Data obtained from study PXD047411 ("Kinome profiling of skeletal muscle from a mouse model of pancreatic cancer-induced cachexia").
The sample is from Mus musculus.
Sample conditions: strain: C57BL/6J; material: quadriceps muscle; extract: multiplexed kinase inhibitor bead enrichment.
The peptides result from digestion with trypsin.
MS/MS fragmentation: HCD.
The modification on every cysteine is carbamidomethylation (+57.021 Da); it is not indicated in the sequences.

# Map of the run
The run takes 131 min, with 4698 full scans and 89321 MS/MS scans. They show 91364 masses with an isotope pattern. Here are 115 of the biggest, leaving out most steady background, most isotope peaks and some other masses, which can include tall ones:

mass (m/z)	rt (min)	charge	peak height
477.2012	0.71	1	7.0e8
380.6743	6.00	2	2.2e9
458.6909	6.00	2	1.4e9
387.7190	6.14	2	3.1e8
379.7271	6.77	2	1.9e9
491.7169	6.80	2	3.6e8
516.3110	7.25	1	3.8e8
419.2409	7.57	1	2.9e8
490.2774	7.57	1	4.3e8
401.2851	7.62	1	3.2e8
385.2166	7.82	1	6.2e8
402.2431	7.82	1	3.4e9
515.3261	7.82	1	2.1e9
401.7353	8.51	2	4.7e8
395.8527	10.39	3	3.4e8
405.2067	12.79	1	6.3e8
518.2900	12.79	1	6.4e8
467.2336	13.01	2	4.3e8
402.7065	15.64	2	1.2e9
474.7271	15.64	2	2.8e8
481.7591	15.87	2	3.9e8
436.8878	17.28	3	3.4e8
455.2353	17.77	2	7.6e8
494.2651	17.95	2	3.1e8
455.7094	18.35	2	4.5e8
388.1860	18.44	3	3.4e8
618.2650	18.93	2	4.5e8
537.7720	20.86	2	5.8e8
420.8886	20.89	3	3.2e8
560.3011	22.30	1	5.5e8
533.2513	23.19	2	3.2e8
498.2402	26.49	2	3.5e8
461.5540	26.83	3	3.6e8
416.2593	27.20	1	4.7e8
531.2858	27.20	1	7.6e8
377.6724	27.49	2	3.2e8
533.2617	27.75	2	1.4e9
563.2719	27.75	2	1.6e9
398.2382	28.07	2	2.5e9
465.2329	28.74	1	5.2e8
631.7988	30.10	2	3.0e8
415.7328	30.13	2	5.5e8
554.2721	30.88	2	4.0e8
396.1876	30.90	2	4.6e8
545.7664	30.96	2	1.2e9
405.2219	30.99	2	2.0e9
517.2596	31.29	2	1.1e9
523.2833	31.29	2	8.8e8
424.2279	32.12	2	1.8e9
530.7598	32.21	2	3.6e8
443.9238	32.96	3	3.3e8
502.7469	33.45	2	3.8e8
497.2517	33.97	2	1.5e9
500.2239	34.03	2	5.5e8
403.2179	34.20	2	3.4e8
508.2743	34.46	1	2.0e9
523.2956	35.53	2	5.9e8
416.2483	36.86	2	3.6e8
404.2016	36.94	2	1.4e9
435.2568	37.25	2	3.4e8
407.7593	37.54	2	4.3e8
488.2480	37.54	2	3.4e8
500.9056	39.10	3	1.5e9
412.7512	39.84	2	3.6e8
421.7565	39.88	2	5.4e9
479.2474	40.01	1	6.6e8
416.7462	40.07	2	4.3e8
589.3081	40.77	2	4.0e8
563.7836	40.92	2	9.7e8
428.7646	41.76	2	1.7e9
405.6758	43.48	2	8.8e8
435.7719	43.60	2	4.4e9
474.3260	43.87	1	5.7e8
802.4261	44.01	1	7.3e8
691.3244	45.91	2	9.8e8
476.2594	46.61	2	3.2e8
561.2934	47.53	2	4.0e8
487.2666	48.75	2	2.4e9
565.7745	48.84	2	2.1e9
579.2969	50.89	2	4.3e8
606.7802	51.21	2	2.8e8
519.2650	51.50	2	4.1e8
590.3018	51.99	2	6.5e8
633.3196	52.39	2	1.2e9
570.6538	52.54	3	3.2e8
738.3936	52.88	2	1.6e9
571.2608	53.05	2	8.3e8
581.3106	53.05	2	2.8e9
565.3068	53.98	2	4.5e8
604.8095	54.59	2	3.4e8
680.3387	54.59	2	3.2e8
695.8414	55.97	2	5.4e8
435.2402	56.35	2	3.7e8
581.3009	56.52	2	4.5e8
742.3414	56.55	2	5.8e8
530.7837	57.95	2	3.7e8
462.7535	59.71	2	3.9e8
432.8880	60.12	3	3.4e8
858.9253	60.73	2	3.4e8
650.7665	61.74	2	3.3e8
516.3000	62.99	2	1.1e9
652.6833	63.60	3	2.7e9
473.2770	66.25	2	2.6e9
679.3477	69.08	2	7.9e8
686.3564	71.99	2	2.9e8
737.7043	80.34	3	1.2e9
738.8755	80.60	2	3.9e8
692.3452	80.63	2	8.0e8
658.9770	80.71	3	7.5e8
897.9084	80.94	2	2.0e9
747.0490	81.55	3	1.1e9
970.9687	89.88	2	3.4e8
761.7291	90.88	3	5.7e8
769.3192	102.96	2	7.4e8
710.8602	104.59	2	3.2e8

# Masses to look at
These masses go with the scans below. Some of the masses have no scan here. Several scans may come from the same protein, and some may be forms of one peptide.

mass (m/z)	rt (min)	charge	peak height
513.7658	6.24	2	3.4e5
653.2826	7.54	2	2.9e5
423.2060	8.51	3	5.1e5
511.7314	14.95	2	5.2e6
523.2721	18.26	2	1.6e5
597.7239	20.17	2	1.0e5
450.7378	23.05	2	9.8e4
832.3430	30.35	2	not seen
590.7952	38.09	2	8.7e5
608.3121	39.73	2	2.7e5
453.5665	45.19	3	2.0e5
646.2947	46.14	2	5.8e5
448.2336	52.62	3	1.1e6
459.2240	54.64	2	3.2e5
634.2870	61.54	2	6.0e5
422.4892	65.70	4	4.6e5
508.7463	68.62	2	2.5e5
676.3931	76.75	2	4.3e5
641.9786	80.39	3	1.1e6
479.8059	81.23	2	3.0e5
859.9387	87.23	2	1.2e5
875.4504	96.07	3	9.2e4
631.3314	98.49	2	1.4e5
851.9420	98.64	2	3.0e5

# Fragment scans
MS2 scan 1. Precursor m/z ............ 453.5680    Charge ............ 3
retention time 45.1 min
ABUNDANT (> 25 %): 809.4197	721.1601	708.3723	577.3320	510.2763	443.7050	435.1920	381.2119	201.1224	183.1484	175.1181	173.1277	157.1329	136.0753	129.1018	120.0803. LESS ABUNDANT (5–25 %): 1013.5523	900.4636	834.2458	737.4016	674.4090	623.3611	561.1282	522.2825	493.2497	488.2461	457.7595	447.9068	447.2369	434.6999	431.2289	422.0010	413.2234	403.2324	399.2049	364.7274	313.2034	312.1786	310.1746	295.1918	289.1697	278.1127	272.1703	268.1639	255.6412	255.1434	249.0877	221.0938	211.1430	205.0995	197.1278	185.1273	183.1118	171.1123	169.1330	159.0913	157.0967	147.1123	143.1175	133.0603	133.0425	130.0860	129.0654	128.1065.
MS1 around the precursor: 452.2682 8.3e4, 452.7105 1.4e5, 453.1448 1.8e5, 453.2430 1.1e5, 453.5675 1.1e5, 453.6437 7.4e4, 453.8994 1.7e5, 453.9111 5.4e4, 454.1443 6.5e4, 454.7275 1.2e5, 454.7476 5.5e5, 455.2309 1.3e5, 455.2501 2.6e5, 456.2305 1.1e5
Peak assignments:
immonium Y 136.0753
y1 175.1181
a2 221.0938
b2 249.0877
y4++ 255.6412
y2 312.1786
y3 413.2234
int(PLYN) 488.2461
y4-NH3 493.2497
y4 510.2763
y5 623.3611
y6 737.4016
y7 900.4636
y8 1013.5523
Candidate sequences:
1. M[Oxidation]TPLYNLPTHR [very high, 99%]
Source protein: Ryanodine receptor 1 (Ryr1, E9PZQ0)

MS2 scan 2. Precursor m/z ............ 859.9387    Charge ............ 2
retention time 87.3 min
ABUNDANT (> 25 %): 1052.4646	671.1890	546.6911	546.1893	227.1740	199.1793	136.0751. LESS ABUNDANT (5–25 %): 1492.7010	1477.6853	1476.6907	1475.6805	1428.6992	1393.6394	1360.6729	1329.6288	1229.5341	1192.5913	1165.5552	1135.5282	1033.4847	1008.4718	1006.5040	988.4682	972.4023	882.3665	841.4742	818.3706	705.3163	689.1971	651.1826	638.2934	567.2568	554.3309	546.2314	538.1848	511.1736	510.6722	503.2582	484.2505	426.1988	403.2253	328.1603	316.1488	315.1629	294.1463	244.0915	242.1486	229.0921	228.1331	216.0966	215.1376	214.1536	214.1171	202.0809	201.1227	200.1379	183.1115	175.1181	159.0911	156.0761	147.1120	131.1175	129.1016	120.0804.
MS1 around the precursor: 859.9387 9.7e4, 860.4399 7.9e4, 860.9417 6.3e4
Peak assignments:
y1-H2O 129.1016
y1 147.1120
immonium W 159.0911
a2 199.1793
b2 227.1740
y2 294.1463
int(VNN) 328.1603
y4-CH4SO 503.2582
b5 554.3309
y4 567.2568
y5 638.2934
y7 882.3665
y9-CH4SO 988.4682
y9 1052.4646
y10 1165.5552
y12-CH4SO 1329.6288
y12 1393.6394
y13-CH4SO 1428.6992
y13-NH3 1475.6805
y13-NH3 M+1 1476.6907
y13-NH3 M+2 1477.6853
y13 1492.7010
Candidate sequences:
1. IIVNNLGIDEASWM[Oxidation]K [very high, 99%]
Source protein: Ryanodine receptor 1 (Ryr1, E9PZQ0)

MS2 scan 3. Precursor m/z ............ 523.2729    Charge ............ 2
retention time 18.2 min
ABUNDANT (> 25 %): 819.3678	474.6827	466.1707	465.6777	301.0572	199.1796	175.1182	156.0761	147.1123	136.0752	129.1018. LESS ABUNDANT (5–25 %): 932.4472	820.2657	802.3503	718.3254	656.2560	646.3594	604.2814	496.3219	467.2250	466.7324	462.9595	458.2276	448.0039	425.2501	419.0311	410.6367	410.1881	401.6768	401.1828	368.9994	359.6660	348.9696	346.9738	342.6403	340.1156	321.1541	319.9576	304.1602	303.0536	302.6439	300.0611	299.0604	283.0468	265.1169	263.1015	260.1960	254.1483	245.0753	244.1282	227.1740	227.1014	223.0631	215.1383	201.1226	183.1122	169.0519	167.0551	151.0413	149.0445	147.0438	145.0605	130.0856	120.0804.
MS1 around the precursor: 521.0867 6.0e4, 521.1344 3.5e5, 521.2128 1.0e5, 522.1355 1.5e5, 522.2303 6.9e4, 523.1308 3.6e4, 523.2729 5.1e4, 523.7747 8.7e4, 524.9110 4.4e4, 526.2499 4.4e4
Peak assignments:
immonium Y 136.0752
y1 175.1182
a2 199.1796
int(LT) 215.1383
b2 227.1740
y4++ 302.6439
y2 304.1602
y5++ 359.6660
y6-H2O++ 401.1828
y6-NH3++ 401.6768
y6++ 410.1881
y7++ 466.7324
y3 467.2250
y4 604.2814
y5 718.3254
y6-NH3 802.3503
y6 819.3678
y7 932.4472
Candidate sequences:
1. LLTNHYER [very high, 99%]
Source protein: Ryanodine receptor 1 (Ryr1, E9PZQ0) (or a close relative)

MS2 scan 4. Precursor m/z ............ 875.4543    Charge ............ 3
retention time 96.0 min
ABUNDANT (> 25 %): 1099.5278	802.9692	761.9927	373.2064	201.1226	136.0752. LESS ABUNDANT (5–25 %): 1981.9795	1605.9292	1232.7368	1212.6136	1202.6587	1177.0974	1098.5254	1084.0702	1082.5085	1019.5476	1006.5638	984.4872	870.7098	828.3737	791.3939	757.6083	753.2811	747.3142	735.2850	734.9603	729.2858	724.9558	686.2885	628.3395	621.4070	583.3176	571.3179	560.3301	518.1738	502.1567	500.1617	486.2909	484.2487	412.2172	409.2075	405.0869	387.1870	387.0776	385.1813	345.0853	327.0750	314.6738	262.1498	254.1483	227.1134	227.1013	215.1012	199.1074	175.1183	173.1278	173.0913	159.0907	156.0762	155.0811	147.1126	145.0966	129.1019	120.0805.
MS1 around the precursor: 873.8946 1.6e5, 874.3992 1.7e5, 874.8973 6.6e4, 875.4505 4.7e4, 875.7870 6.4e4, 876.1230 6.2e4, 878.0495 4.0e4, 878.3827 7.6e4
Peak assignments:
immonium F 120.0805
y1-H2O 129.1019
a2 145.0966
y1 147.1126
b2-H2O 155.0811
b2 173.0913
b3-H2O 254.1483
y3 373.2064
b4 387.1870
y4 486.2909
y14++ 802.9692
y18++ 1019.5476
y19++ 1084.0702
y21++ 1177.0974
Candidate sequences:
1. ATVDAEGNFDPRPVETLNVIIPEK [high, 90%]
Source protein: Ryanodine receptor 1 (Ryr1, E9PZQ0)

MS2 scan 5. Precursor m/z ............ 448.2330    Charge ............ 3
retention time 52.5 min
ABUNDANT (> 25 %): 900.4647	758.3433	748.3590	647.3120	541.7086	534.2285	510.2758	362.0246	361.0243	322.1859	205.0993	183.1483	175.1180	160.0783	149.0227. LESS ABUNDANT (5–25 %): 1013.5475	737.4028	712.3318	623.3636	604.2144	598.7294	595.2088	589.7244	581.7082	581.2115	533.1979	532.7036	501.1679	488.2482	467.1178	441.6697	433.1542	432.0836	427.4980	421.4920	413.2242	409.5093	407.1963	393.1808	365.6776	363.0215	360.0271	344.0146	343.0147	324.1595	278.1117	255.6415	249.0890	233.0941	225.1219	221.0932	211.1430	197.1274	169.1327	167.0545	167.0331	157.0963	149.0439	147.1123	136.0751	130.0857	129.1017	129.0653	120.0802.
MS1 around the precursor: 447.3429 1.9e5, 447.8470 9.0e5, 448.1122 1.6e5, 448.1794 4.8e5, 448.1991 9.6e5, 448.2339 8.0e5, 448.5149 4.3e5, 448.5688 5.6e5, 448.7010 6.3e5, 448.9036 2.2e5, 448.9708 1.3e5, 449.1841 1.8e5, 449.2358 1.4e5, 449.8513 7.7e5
Against scan 1, this peptide measures about 16.01 Da lighter. The peaks in common include that scan's y1, y3, y4, y4++, y5, y6, y7 and y8.
Peak assignments:
immonium Y 136.0751
y1 175.1180
a2 205.0993
b2 233.0941
y4++ 255.6415
y3 413.2242
y4 510.2758
y5 623.3636
y6 737.4028
y7 900.4647
y8 1013.5475
Candidate sequences:
1. MTPLYNLPTHR [very high, 99%]
Source protein: Ryanodine receptor 1 (Ryr1, E9PZQ0)

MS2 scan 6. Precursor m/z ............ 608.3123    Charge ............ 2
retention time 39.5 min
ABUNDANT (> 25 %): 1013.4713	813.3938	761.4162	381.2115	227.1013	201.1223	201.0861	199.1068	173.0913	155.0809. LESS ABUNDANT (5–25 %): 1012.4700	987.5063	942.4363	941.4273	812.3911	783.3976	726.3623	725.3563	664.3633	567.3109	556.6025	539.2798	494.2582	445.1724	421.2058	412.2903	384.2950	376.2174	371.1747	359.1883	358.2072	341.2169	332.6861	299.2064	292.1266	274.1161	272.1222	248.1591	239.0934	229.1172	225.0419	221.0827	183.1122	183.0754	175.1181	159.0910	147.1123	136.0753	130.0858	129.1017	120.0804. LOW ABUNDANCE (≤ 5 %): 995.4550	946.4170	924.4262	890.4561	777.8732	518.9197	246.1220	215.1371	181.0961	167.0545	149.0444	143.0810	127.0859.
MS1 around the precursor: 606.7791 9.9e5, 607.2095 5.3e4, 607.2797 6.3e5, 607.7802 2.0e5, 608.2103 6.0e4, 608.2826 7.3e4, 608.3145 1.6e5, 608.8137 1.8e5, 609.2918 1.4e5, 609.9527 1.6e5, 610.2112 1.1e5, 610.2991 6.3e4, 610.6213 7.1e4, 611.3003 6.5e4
Peak assignments:
y1-H2O 129.1017
y1-NH3 130.0858
y1 147.1123
a2 201.1223
b2 229.1172
y6++ 332.6861
y3 341.2169
y7++ 381.2115
int(PEPP) 421.2058
y9++ 494.2582
y5 567.3109
y6 664.3633
y7 761.4162
y8 890.4561
y9 987.5063
Candidate sequences:
1. EVPEPPPEPPK [very high, 99%]
Source protein: Ryanodine receptor 1 (Ryr1, E9PZQ0)
Apparently also in the isolation window: AEAESWYQTK (2+, m/z 606.78): b2 201.0861, y2 248.1591, b3 272.1222, y3 376.2174, y4 539.2798, y5 725.3563, y6 812.3911, y7 941.4273, y8 1012.4700

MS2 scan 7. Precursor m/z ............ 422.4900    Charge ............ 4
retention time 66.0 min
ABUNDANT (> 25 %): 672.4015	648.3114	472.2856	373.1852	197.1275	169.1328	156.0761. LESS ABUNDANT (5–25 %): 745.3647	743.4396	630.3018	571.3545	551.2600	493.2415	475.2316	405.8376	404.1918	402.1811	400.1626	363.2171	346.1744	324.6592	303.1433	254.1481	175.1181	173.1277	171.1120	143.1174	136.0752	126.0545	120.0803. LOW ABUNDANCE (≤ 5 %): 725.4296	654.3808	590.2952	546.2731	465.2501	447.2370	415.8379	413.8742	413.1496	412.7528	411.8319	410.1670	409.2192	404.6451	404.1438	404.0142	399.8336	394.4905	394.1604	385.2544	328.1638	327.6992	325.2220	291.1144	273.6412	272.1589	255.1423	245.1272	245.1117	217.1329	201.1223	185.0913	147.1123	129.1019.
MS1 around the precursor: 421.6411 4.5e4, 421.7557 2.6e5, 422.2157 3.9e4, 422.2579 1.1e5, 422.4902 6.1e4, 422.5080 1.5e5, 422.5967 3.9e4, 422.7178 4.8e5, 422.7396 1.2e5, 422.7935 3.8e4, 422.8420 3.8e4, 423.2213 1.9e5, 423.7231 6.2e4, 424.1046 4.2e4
Peak assignments:
immonium F 120.0803
y1 175.1181
y2-NH3 245.1272
y4++ 273.6412
y3 409.2192
y4 546.2731
Candidate sequences:
1. KPDPLHQLVLHFSR [low, 60%]
2. other [low, 40%]
Source protein: Ryanodine receptor 1 (Ryr1, E9PZQ0), if the peptide is right
Apparently also in the isolation window: VATVSLPR (2+, m/z 421.76): b2 171.1120, b3 272.1589, y3 385.2544, y4 472.2856, y5 571.3545, y6 672.4015, y7 743.4396

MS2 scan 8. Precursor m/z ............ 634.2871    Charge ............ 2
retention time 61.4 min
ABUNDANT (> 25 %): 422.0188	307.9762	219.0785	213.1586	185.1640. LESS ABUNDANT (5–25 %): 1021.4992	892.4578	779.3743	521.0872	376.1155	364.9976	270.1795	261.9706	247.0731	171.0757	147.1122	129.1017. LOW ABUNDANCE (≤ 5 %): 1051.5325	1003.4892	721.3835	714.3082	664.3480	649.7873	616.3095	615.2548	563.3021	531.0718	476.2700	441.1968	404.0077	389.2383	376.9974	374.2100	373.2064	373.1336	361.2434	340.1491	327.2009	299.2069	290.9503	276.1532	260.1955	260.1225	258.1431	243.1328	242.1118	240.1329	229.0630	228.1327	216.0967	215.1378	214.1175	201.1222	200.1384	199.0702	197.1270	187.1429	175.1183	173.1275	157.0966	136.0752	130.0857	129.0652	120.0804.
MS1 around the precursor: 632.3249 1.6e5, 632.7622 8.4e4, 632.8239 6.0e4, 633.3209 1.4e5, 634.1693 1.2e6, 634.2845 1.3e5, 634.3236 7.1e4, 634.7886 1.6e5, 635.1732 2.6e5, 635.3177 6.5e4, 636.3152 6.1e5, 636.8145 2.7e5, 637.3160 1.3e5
Peak assignments:
y1-H2O 129.1017
y1-NH3 130.0857
y1 147.1122
a2 219.0785
b2-H2O 229.0630
b2 247.0731
y2-H2O 258.1431
y2 276.1532
b3 376.1155
y3 389.2383
y4 476.2700
y5 563.3021
y6 664.3480
y7 779.3743
y8 892.4578
y9-H2O 1003.4892
y9 1021.4992
Candidate sequences:
1. DMELDTSSIEK [very high, 99%]
Source protein: Ryanodine receptor 1 (Ryr1, E9PZQ0)

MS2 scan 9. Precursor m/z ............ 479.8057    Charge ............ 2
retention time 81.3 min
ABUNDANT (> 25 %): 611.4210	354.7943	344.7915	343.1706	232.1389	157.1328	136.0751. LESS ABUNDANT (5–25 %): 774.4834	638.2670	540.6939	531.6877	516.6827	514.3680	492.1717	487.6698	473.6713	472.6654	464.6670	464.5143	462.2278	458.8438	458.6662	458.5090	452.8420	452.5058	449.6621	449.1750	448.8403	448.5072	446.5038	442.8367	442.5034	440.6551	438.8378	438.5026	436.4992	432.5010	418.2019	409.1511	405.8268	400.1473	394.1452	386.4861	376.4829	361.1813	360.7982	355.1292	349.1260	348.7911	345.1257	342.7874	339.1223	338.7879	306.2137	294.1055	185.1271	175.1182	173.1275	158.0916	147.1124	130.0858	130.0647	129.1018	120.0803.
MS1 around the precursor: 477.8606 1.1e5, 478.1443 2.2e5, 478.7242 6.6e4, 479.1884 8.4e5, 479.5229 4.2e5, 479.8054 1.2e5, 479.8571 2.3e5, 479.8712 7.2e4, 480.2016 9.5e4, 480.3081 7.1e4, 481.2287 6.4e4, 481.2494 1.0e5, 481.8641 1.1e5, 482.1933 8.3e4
Peak assignments:
immonium Y 136.0751
a2 157.1328
y1-NH3 158.0916
y1 175.1182
b2 185.1271
y5++ 306.2137
y4 514.3680
y5 611.4210
y6 774.4834
Candidate sequences:
1. ALYPLLIR [high, 95%]
Source protein: Ryanodine receptor 1 (Ryr1, E9PZQ0)

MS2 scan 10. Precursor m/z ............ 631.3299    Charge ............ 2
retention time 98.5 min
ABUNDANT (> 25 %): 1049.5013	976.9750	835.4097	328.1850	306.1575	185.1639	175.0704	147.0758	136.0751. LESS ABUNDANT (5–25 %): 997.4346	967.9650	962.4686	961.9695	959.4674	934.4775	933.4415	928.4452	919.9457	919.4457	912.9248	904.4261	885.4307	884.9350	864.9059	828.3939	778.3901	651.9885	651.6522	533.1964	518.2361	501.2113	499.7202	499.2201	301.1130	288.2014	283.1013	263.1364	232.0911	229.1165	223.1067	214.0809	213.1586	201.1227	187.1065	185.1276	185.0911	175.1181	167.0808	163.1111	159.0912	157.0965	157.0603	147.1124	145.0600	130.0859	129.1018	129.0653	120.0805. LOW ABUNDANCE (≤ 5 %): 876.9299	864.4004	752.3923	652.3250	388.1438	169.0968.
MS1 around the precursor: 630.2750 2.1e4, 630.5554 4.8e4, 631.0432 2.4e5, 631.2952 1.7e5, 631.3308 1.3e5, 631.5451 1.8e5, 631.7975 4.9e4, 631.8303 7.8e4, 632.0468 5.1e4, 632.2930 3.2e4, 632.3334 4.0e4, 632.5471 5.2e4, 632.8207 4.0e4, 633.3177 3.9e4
Peak assignments:
immonium F 120.0805
y1 175.1181
a2 185.1639
b2 213.1586
y2 306.1575
b3 328.1850
y4-NH3 501.2113
y4 518.2361
y6 778.3901
y7 835.4097
y8 934.4775
y9 1049.5013
Candidate sequences:
1. VLDVGFLPDMR [very high, 99%]
Source protein: Ryanodine receptor 1 (Ryr1, E9PZQ0)

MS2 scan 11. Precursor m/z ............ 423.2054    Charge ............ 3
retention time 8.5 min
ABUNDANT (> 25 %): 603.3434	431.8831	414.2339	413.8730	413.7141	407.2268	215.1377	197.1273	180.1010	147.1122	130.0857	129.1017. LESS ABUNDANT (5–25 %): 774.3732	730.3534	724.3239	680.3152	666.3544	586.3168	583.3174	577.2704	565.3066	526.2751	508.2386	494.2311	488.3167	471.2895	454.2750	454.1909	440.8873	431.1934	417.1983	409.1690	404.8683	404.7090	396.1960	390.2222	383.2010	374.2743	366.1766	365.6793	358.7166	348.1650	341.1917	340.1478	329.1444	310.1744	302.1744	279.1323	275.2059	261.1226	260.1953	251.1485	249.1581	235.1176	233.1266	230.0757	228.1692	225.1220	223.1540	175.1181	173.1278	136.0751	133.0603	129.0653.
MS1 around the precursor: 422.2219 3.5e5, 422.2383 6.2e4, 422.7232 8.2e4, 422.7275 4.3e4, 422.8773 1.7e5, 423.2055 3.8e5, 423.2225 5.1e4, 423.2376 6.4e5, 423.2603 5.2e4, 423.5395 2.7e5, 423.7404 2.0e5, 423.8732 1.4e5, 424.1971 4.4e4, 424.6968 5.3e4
Peak assignments:
y1-H2O 129.1017
y1-NH3 130.0857
immonium Y 136.0751
y1 147.1122
a2 223.1540
b2 251.1485
y2 310.1744
b3-H2O 348.1650
b3 366.1766
y3 407.2268
p-H2O+++ 417.1983
b7++ 431.1934
b4 494.2311
y4-H2O 526.2751
b5-H2O 577.2704
b6 724.3239
y6 774.3732
Candidate sequences:
1. HLDQTEHPYK [very high, 99%]
Source protein: Ryanodine receptor 1 (Ryr1, E9PZQ0)

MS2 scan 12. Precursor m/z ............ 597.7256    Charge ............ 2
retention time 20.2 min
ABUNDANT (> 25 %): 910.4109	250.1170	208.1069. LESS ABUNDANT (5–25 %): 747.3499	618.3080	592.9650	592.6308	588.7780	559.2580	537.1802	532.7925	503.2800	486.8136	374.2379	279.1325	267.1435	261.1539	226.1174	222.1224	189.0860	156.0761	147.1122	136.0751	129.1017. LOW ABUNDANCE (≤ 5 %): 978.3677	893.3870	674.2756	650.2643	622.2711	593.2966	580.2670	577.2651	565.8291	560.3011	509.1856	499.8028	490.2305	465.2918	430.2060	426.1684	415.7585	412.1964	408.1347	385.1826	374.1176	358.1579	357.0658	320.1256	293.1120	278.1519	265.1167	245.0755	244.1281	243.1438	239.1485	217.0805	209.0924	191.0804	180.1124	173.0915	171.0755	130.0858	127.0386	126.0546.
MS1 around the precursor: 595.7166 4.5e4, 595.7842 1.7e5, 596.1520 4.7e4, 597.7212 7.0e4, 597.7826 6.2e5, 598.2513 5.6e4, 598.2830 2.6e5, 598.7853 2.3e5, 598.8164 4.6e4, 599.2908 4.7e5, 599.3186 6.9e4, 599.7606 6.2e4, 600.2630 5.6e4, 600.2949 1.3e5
Peak assignments:
y1-H2O 129.1017
y1-NH3 130.0858
y1 147.1122
a2 189.0860
b2 217.0805
y2 278.1519
y4 490.2305
y8 978.3677
Candidate sequences:
1. SEDEDEPDMK [high, 90%]
Source protein: Ryanodine receptor 1 (Ryr1, E9PZQ0)

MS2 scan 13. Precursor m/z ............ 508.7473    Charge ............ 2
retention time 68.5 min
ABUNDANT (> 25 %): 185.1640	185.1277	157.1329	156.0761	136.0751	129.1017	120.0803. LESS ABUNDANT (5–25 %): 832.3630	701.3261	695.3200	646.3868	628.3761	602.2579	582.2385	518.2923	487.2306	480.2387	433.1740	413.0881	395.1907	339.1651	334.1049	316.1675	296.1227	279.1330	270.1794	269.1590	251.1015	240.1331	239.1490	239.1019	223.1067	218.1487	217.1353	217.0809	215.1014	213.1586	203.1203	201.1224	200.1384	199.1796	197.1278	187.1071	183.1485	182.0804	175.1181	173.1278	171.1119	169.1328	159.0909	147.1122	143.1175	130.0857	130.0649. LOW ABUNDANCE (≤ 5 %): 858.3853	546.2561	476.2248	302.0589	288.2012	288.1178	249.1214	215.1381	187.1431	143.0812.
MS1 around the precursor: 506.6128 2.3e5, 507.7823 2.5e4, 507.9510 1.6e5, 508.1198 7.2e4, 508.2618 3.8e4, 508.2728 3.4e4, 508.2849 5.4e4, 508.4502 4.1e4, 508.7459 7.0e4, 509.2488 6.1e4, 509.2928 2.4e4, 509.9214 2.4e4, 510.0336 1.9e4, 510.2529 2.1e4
Peak assignments:
y1 156.0761
a2 157.1329
b2 185.1277
y2 269.1590
b3 316.1675
int(DSM) 334.1049
int(MVDS) 433.1740
y4 487.2306
y5 602.2579
y6 701.3261
y7 832.3630
Candidate sequences:
1. AIMVDSMLH [very high, 99%]
Source protein: Ryanodine receptor 1 (Ryr1, E9PZQ0)

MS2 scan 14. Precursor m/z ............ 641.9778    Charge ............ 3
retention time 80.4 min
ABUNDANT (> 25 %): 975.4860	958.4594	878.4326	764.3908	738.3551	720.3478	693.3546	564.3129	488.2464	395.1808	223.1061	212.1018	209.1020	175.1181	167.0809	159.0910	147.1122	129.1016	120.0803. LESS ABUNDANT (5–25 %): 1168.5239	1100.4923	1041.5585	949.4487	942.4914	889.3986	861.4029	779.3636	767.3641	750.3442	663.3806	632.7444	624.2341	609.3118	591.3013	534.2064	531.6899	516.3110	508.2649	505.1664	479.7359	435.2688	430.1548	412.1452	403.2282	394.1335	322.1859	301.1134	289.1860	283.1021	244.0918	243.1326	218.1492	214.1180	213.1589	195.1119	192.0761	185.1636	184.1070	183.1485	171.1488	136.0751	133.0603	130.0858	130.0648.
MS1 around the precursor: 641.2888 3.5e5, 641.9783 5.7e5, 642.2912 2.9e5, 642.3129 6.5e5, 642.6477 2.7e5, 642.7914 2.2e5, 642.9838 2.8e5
Peak assignments:
immonium F 120.0803
immonium W 159.0910
y1 175.1181
int(PN-CO) 184.1070
b2 209.1020
int(PN) 212.1018
int(EL) 243.1326
y2 322.1859
b3 395.1808
y3 435.2688
y8-NH3++ 479.7359
y8++ 488.2464
b4 508.2649
y4 564.3129
b5-H2O 591.3013
b5 609.3118
y5 693.3546
b6-H2O 720.3478
b6 738.3551
y6 764.3908
y7-NH3 861.4029
y7 878.4326
b8 949.4487
y8-NH3 958.4594
y8 975.4860
Candidate sequences:
1. AHWLTEPNPNAEELFR [very high, 99%]
Source protein: Ryanodine receptor 1 (Ryr1, E9PZQ0)

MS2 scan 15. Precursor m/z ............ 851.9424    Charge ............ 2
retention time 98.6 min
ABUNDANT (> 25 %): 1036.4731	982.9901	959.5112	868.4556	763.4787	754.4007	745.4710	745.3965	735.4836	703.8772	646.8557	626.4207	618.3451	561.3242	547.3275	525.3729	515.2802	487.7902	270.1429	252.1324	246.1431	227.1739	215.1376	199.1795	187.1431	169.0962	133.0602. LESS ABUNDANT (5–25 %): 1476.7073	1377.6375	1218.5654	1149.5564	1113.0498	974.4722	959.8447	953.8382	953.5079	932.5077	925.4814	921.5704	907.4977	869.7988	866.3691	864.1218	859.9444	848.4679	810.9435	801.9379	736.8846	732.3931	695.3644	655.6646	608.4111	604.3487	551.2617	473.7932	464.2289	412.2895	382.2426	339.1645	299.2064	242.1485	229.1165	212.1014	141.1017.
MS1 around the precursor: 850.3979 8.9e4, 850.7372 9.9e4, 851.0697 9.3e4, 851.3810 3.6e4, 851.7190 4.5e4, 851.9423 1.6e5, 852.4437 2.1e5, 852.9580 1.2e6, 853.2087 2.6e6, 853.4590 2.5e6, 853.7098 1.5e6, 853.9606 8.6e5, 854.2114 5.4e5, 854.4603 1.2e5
Against scan 2, the neutral mass is about 15.99 Da lighter. Recurring here: that scan's b2. Shifted by that mass: that scan's y4 to 551.2617, y7 to 866.3691, y9 to 1036.4731, y10 to 1149.5564, y12 to 1377.6375.
Peak assignments:
a2 199.1795
b2 227.1739
y3 464.2289
y4 551.2617
y7 866.3691
y9 1036.4731
y10 1149.5564
y12 1377.6375
y13 1476.7073
Candidate sequences:
1. IIVNNLGIDEASWMK [high, 90%]
Source protein: Ryanodine receptor 1 (Ryr1, E9PZQ0)

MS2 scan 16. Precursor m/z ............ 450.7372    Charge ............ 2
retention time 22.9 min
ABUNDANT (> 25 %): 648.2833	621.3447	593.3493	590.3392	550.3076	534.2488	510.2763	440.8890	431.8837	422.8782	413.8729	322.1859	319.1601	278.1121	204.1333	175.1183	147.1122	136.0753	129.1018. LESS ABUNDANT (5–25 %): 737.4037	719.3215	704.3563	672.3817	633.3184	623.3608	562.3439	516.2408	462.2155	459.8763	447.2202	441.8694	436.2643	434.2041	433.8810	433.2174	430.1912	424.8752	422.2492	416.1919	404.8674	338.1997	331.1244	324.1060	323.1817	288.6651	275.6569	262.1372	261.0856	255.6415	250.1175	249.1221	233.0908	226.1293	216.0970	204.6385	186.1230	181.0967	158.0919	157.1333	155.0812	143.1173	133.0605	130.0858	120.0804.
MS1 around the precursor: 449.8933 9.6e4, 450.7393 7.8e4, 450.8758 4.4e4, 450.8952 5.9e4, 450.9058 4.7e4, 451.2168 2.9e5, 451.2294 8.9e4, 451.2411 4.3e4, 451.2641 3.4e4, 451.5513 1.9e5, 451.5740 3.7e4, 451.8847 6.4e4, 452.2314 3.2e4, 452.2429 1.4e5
Compared with scan 5, the neutral mass is about 442.22 Da lighter. The peaks in common include that scan's y1, y4, y4++, y5 and y6.
Peak assignments:
immonium Y 136.0753
y1-NH3 158.0919
y1 175.1183
a2 250.1175
y4++ 255.6415
b2-NH3 261.0856
b2 278.1121
y4 510.2763
y5 623.3608
y6 737.4037
Candidate sequences:
1. YNLPTHR [high, 95%]
Source protein: Ryanodine receptor 1 (Ryr1, E9PZQ0)

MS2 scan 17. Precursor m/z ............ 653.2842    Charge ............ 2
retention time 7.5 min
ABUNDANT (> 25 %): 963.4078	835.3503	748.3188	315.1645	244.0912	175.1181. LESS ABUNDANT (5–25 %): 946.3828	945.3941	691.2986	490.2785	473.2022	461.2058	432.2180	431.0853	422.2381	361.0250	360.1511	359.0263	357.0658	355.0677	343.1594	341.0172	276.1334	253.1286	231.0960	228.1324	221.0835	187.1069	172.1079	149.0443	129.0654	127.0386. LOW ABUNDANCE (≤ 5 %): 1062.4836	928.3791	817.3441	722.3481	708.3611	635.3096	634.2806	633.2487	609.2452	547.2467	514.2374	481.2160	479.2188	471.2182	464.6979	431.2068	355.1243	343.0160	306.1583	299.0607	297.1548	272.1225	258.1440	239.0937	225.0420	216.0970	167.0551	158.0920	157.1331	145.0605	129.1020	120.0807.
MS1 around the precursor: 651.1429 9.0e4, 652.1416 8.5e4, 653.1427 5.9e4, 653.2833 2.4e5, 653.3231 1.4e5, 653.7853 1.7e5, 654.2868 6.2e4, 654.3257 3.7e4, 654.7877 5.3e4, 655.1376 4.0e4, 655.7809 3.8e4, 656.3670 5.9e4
Peak assignments:
b2 129.0654
int(SG) 145.0605
y1-NH3 158.0920
y1 175.1181
a3 216.0970
int(VQ) 228.1324
b3 244.0912
int(GDV) 272.1225
a4 315.1645
b4 343.1594
y3 432.2180
b5 471.2182
y9-H2O++ 473.2022
y4 547.2467
y5 634.2806
y6 691.2986
y7 748.3188
y8-H2O 817.3441
y8 835.3503
y9-H2O 945.3941
y9-NH3 946.3828
y9 963.4078
y10 1062.4836
Candidate sequences:
1. AGDVQSGGSDQER [very high, 99%]
Source protein: Ryanodine receptor 1 (Ryr1, E9PZQ0)

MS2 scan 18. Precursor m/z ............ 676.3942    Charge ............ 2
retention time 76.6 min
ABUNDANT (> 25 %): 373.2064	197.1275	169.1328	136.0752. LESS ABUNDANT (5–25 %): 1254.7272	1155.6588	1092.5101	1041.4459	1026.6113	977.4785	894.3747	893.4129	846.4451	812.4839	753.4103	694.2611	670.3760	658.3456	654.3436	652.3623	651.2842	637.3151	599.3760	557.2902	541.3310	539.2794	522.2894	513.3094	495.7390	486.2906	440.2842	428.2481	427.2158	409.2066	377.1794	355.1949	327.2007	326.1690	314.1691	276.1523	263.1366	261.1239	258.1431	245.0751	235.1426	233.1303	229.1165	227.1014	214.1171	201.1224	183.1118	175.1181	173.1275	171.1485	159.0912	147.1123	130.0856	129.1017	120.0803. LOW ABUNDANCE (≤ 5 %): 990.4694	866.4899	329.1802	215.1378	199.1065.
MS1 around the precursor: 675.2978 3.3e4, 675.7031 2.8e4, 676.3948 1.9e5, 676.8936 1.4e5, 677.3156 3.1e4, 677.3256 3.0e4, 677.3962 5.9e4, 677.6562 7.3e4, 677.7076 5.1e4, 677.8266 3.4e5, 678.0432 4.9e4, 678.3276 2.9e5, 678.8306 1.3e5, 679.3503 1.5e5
Compared with scan 4, the neutral mass is about 1272.57 Da lighter. Shared peaks include that scan's y1, y3 and y4.
Peak assignments:
y1-H2O 129.1017
y1-NH3 130.0856
y1 147.1123
a2 169.1328
b2 197.1275
int(PE-CO) 199.1065
int(VE-CO) 201.1224
int(NV) 214.1171
int(TL) 215.1378
int(PE) 227.1014
int(VE) 229.1165
y2-H2O 258.1431
y2 276.1523
b3 326.1690
int(LNV) 327.2007
int(TLN) 329.1802
y3-H2O 355.1949
y3 373.2064
b4-H2O 409.2066
b4 427.2158
int(TLNV) 428.2481
int(LNVI) 440.2842
y4 486.2906
b5-H2O 522.2894
y5 599.3760
b6-NH3 637.3151
b6 654.3436
b7 753.4103
y7 812.4839
b8 866.4899
y9 1026.6113
y10 1155.6588
y11 1254.7272
Candidate sequences:
1. PVETLNVIIPEK [very high, 99%]
Source protein: Ryanodine receptor 1 (Ryr1, E9PZQ0)

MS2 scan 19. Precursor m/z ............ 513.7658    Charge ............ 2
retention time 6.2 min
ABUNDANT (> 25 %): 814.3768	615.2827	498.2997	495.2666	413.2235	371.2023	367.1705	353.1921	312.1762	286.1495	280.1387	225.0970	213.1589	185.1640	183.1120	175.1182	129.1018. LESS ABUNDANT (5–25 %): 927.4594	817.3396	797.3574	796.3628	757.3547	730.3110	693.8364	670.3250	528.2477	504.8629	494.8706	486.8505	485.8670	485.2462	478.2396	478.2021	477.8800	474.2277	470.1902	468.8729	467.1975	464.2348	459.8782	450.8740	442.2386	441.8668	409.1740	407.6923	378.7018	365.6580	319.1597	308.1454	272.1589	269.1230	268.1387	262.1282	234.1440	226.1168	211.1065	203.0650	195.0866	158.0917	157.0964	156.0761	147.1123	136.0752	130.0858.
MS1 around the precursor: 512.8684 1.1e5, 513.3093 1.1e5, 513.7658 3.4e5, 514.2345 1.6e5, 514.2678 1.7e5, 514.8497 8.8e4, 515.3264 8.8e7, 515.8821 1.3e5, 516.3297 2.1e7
Peak assignments:
y1-H2O 129.1018
y1-NH3 130.0858
y1 147.1123
a2 185.1640
b2 213.1589
y9++ 407.6923
y10++ 464.2348
y7 670.3250
y8 757.3547
y9-H2O 796.3628
y9-NH3 797.3574
y9 814.3768
y10 927.4594
Candidate sequences:
1. VLGSGGHASNK [very high, 98%]
Source protein: Ryanodine receptor 1 (Ryr1, E9PZQ0)

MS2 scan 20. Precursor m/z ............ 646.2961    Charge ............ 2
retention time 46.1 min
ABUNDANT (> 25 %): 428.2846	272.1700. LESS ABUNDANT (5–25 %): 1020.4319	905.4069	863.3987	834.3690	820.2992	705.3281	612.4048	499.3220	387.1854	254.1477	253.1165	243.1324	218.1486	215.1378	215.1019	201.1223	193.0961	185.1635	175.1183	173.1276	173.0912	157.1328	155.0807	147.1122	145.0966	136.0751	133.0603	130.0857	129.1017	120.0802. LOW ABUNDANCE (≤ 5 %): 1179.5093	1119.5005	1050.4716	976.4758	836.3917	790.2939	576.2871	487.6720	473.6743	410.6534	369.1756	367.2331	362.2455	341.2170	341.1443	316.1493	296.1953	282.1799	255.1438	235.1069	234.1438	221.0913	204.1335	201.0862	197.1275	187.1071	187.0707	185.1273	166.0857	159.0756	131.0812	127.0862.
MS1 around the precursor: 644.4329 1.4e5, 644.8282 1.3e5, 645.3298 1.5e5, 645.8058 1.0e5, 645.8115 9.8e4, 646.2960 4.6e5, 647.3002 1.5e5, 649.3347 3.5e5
Peak assignments:
immonium F 120.0802
a2 145.0966
b2-H2O 155.0807
int(DA-CO) 159.0756
b2 173.0912
int(TV-CO) 173.1276
y1 175.1183
int(DA) 187.0707
int(VD-CO) 187.1071
int(AE) 201.0862
int(TV) 201.1223
int(VD) 215.1019
b3-H2O 254.1477
y2-NH3 255.1438
y2 272.1700
int(TVD) 316.1493
b4-H2O 369.1756
b4 387.1854
y6 705.3281
y7 834.3690
y10 1119.5005
Candidate sequences:
1. ATVDAEGNFDPR [very high, 99%]
Source protein: Ryanodine receptor 1 (Ryr1, E9PZQ0)

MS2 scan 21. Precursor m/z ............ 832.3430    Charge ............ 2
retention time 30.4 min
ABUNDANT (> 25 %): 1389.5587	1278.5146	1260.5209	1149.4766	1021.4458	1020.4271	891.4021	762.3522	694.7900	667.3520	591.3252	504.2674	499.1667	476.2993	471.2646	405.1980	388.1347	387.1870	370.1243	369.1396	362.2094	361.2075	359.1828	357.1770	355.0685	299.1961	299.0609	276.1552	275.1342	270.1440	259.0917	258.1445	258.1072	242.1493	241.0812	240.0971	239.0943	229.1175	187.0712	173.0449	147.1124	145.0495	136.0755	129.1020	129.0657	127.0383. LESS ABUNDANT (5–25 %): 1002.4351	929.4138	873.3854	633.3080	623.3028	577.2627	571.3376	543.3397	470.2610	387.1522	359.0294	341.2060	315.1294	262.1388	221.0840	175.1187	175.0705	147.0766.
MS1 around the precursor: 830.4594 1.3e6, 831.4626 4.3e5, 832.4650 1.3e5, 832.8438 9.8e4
Peak assignments:
b2 129.0657
y1-H2O 129.1020
y1 147.1124
int(GE) 187.0712
int(EV) 229.1175
b3-H2O 240.0971
int(EE-H2O) 241.0812
b3 258.1072
y2-H2O 258.1445
int(EE) 259.0917
y2 276.1552
int(GEQ) 315.1294
b4-NH3 369.1396
int(EEE-H2O) 370.1243
int(EQE) 387.1522
y3-H2O 387.1870
int(EEE) 388.1347
y3 405.1980
y4 504.2674
y5 633.3080
y11-H2O++ 694.7900
y6 762.3522
y7-H2O 873.3854
y7 891.4021
y8-H2O 1002.4351
y8 1020.4271
y9 1149.4766
y10-H2O 1260.5209
y10 1278.5146
y11-NH3 1389.5587
Candidate sequences:
1. AGEQEEEEEEVEEK [very high, 99%]
Source protein: Ryanodine receptor 1 (Ryr1, E9PZQ0)

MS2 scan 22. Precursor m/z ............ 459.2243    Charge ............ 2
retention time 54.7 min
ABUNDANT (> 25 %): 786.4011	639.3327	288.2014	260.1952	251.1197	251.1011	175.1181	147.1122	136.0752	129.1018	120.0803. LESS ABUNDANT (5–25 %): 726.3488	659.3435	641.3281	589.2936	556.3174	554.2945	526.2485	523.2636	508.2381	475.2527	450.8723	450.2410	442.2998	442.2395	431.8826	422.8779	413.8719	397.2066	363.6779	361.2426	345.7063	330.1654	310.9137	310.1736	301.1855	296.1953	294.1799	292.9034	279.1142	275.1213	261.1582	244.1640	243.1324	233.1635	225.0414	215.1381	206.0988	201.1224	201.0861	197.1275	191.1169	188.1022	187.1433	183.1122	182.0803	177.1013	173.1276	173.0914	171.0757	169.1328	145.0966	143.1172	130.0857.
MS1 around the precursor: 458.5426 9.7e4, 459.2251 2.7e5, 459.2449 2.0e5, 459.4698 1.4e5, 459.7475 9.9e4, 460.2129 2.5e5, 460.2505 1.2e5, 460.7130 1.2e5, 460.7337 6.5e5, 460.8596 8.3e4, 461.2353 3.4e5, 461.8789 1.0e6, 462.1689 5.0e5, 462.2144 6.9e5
Peak assignments:
immonium F 120.0803
y1-H2O 129.1018
y1-NH3 130.0857
immonium Y 136.0752
y1 147.1122
a2 251.1197
b2 279.1142
y2 310.1736
int(LES) 330.1654
y3 397.2066
y4-H2O 508.2381
y4 526.2485
y5 639.3327
y6 786.4011
Candidate sequences:
1. MFLESYK [very high, 99%]
Source protein: Ryanodine receptor 1 (Ryr1, E9PZQ0)

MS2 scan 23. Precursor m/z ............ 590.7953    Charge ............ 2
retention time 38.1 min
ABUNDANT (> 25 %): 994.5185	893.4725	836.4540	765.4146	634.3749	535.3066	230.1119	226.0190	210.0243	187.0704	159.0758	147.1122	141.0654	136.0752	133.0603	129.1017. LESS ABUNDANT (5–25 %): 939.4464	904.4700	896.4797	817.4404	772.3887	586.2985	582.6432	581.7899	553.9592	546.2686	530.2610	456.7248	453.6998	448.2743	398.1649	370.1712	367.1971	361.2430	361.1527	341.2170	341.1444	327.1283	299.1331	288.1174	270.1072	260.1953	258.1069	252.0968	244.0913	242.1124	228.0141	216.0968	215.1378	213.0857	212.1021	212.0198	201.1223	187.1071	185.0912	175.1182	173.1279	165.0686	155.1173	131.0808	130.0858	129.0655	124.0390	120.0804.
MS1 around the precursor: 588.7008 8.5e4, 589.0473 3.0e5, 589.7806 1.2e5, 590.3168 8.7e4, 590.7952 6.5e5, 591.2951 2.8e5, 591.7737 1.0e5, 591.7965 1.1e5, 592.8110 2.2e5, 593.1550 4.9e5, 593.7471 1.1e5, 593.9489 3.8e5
Peak assignments:
int(GA) 129.0655
y1-H2O 129.1017
y1-NH3 130.0858
y1 147.1122
a2 159.0758
b2 187.0704
int(VS) 187.1071
int(TGA-H2O) 212.1021
int(TL) 215.1378
int(TGA) 230.1119
y2 260.1953
b3-H2O 270.1072
b3 288.1174
b4-H2O 327.1283
int(TGAM) 361.1527
y3 361.2430
b5-H2O 398.1649
y4 448.2743
y5 535.3066
p-H2O++ 581.7899
y6 634.3749
y7 765.4146
y8 836.4540
y9 893.4725
y10 994.5185
Candidate sequences:
1. GETGAMVSSTLK [very high, 99%]
Source protein: Ryanodine receptor 1 (Ryr1, E9PZQ0)

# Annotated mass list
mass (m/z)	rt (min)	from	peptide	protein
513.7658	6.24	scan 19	VLGSGGHASNK	Ryr1
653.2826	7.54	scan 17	AGDVQSGGSDQER	Ryr1
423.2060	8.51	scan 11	HLDQTEHPYK	Ryr1
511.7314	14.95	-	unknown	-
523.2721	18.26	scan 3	LLTNHYER	Ryr1 (or a close relative)
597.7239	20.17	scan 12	SEDEDEPDMK	Ryr1
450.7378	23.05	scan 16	YNLPTHR	Ryr1
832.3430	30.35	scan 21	AGEQEEEEEEVEEK	Ryr1
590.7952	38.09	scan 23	GETGAMVSSTLK	Ryr1
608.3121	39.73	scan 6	EVPEPPPEPPK	Ryr1
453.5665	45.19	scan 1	M[Oxidation]TPLYNLPTHR	Ryr1
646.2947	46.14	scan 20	ATVDAEGNFDPR	Ryr1
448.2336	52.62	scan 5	MTPLYNLPTHR	Ryr1
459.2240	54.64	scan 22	MFLESYK	Ryr1
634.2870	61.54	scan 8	DMELDTSSIEK	Ryr1
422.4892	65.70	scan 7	KPDPLHQLVLHFSR (uncertain)	Ryr1, if the peptide is right
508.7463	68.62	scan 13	AIMVDSMLH	Ryr1
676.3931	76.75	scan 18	PVETLNVIIPEK	Ryr1
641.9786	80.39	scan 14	AHWLTEPNPNAEELFR	Ryr1
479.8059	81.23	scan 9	ALYPLLIR	Ryr1
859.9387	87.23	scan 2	IIVNNLGIDEASWM[Oxidation]K	Ryr1
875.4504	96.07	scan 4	ATVDAEGNFDPRPVETLNVIIPEK	Ryr1
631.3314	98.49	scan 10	VLDVGFLPDMR	Ryr1
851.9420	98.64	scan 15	IIVNNLGIDEASWMK	Ryr1

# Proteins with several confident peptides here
- Scans 1, 2, 3, 4, 5, 6, 8, 9, 10, 11, 12, 13, 14, 15, 16, 17, 18, 19, 20, 21, 22 and 23: 20 peptides of Ryanodine receptor 1 (Ryr1, E9PZQ0). These scans cover residues 2522-2532, 2577-2585, 2644-2651, 2728-2751, 2944-2954, 3025-3035, 3323-3337, 3408-3415, 3422-3437, 3482-3494, 3606-3615, 3639-3649, 3653-3659, 3681-3694, 3791-3802, 4507-4517 and 4864-4873 of its 5035 residues. 1 of the peptides could also come from a close relative. Scan 7 may belong here too.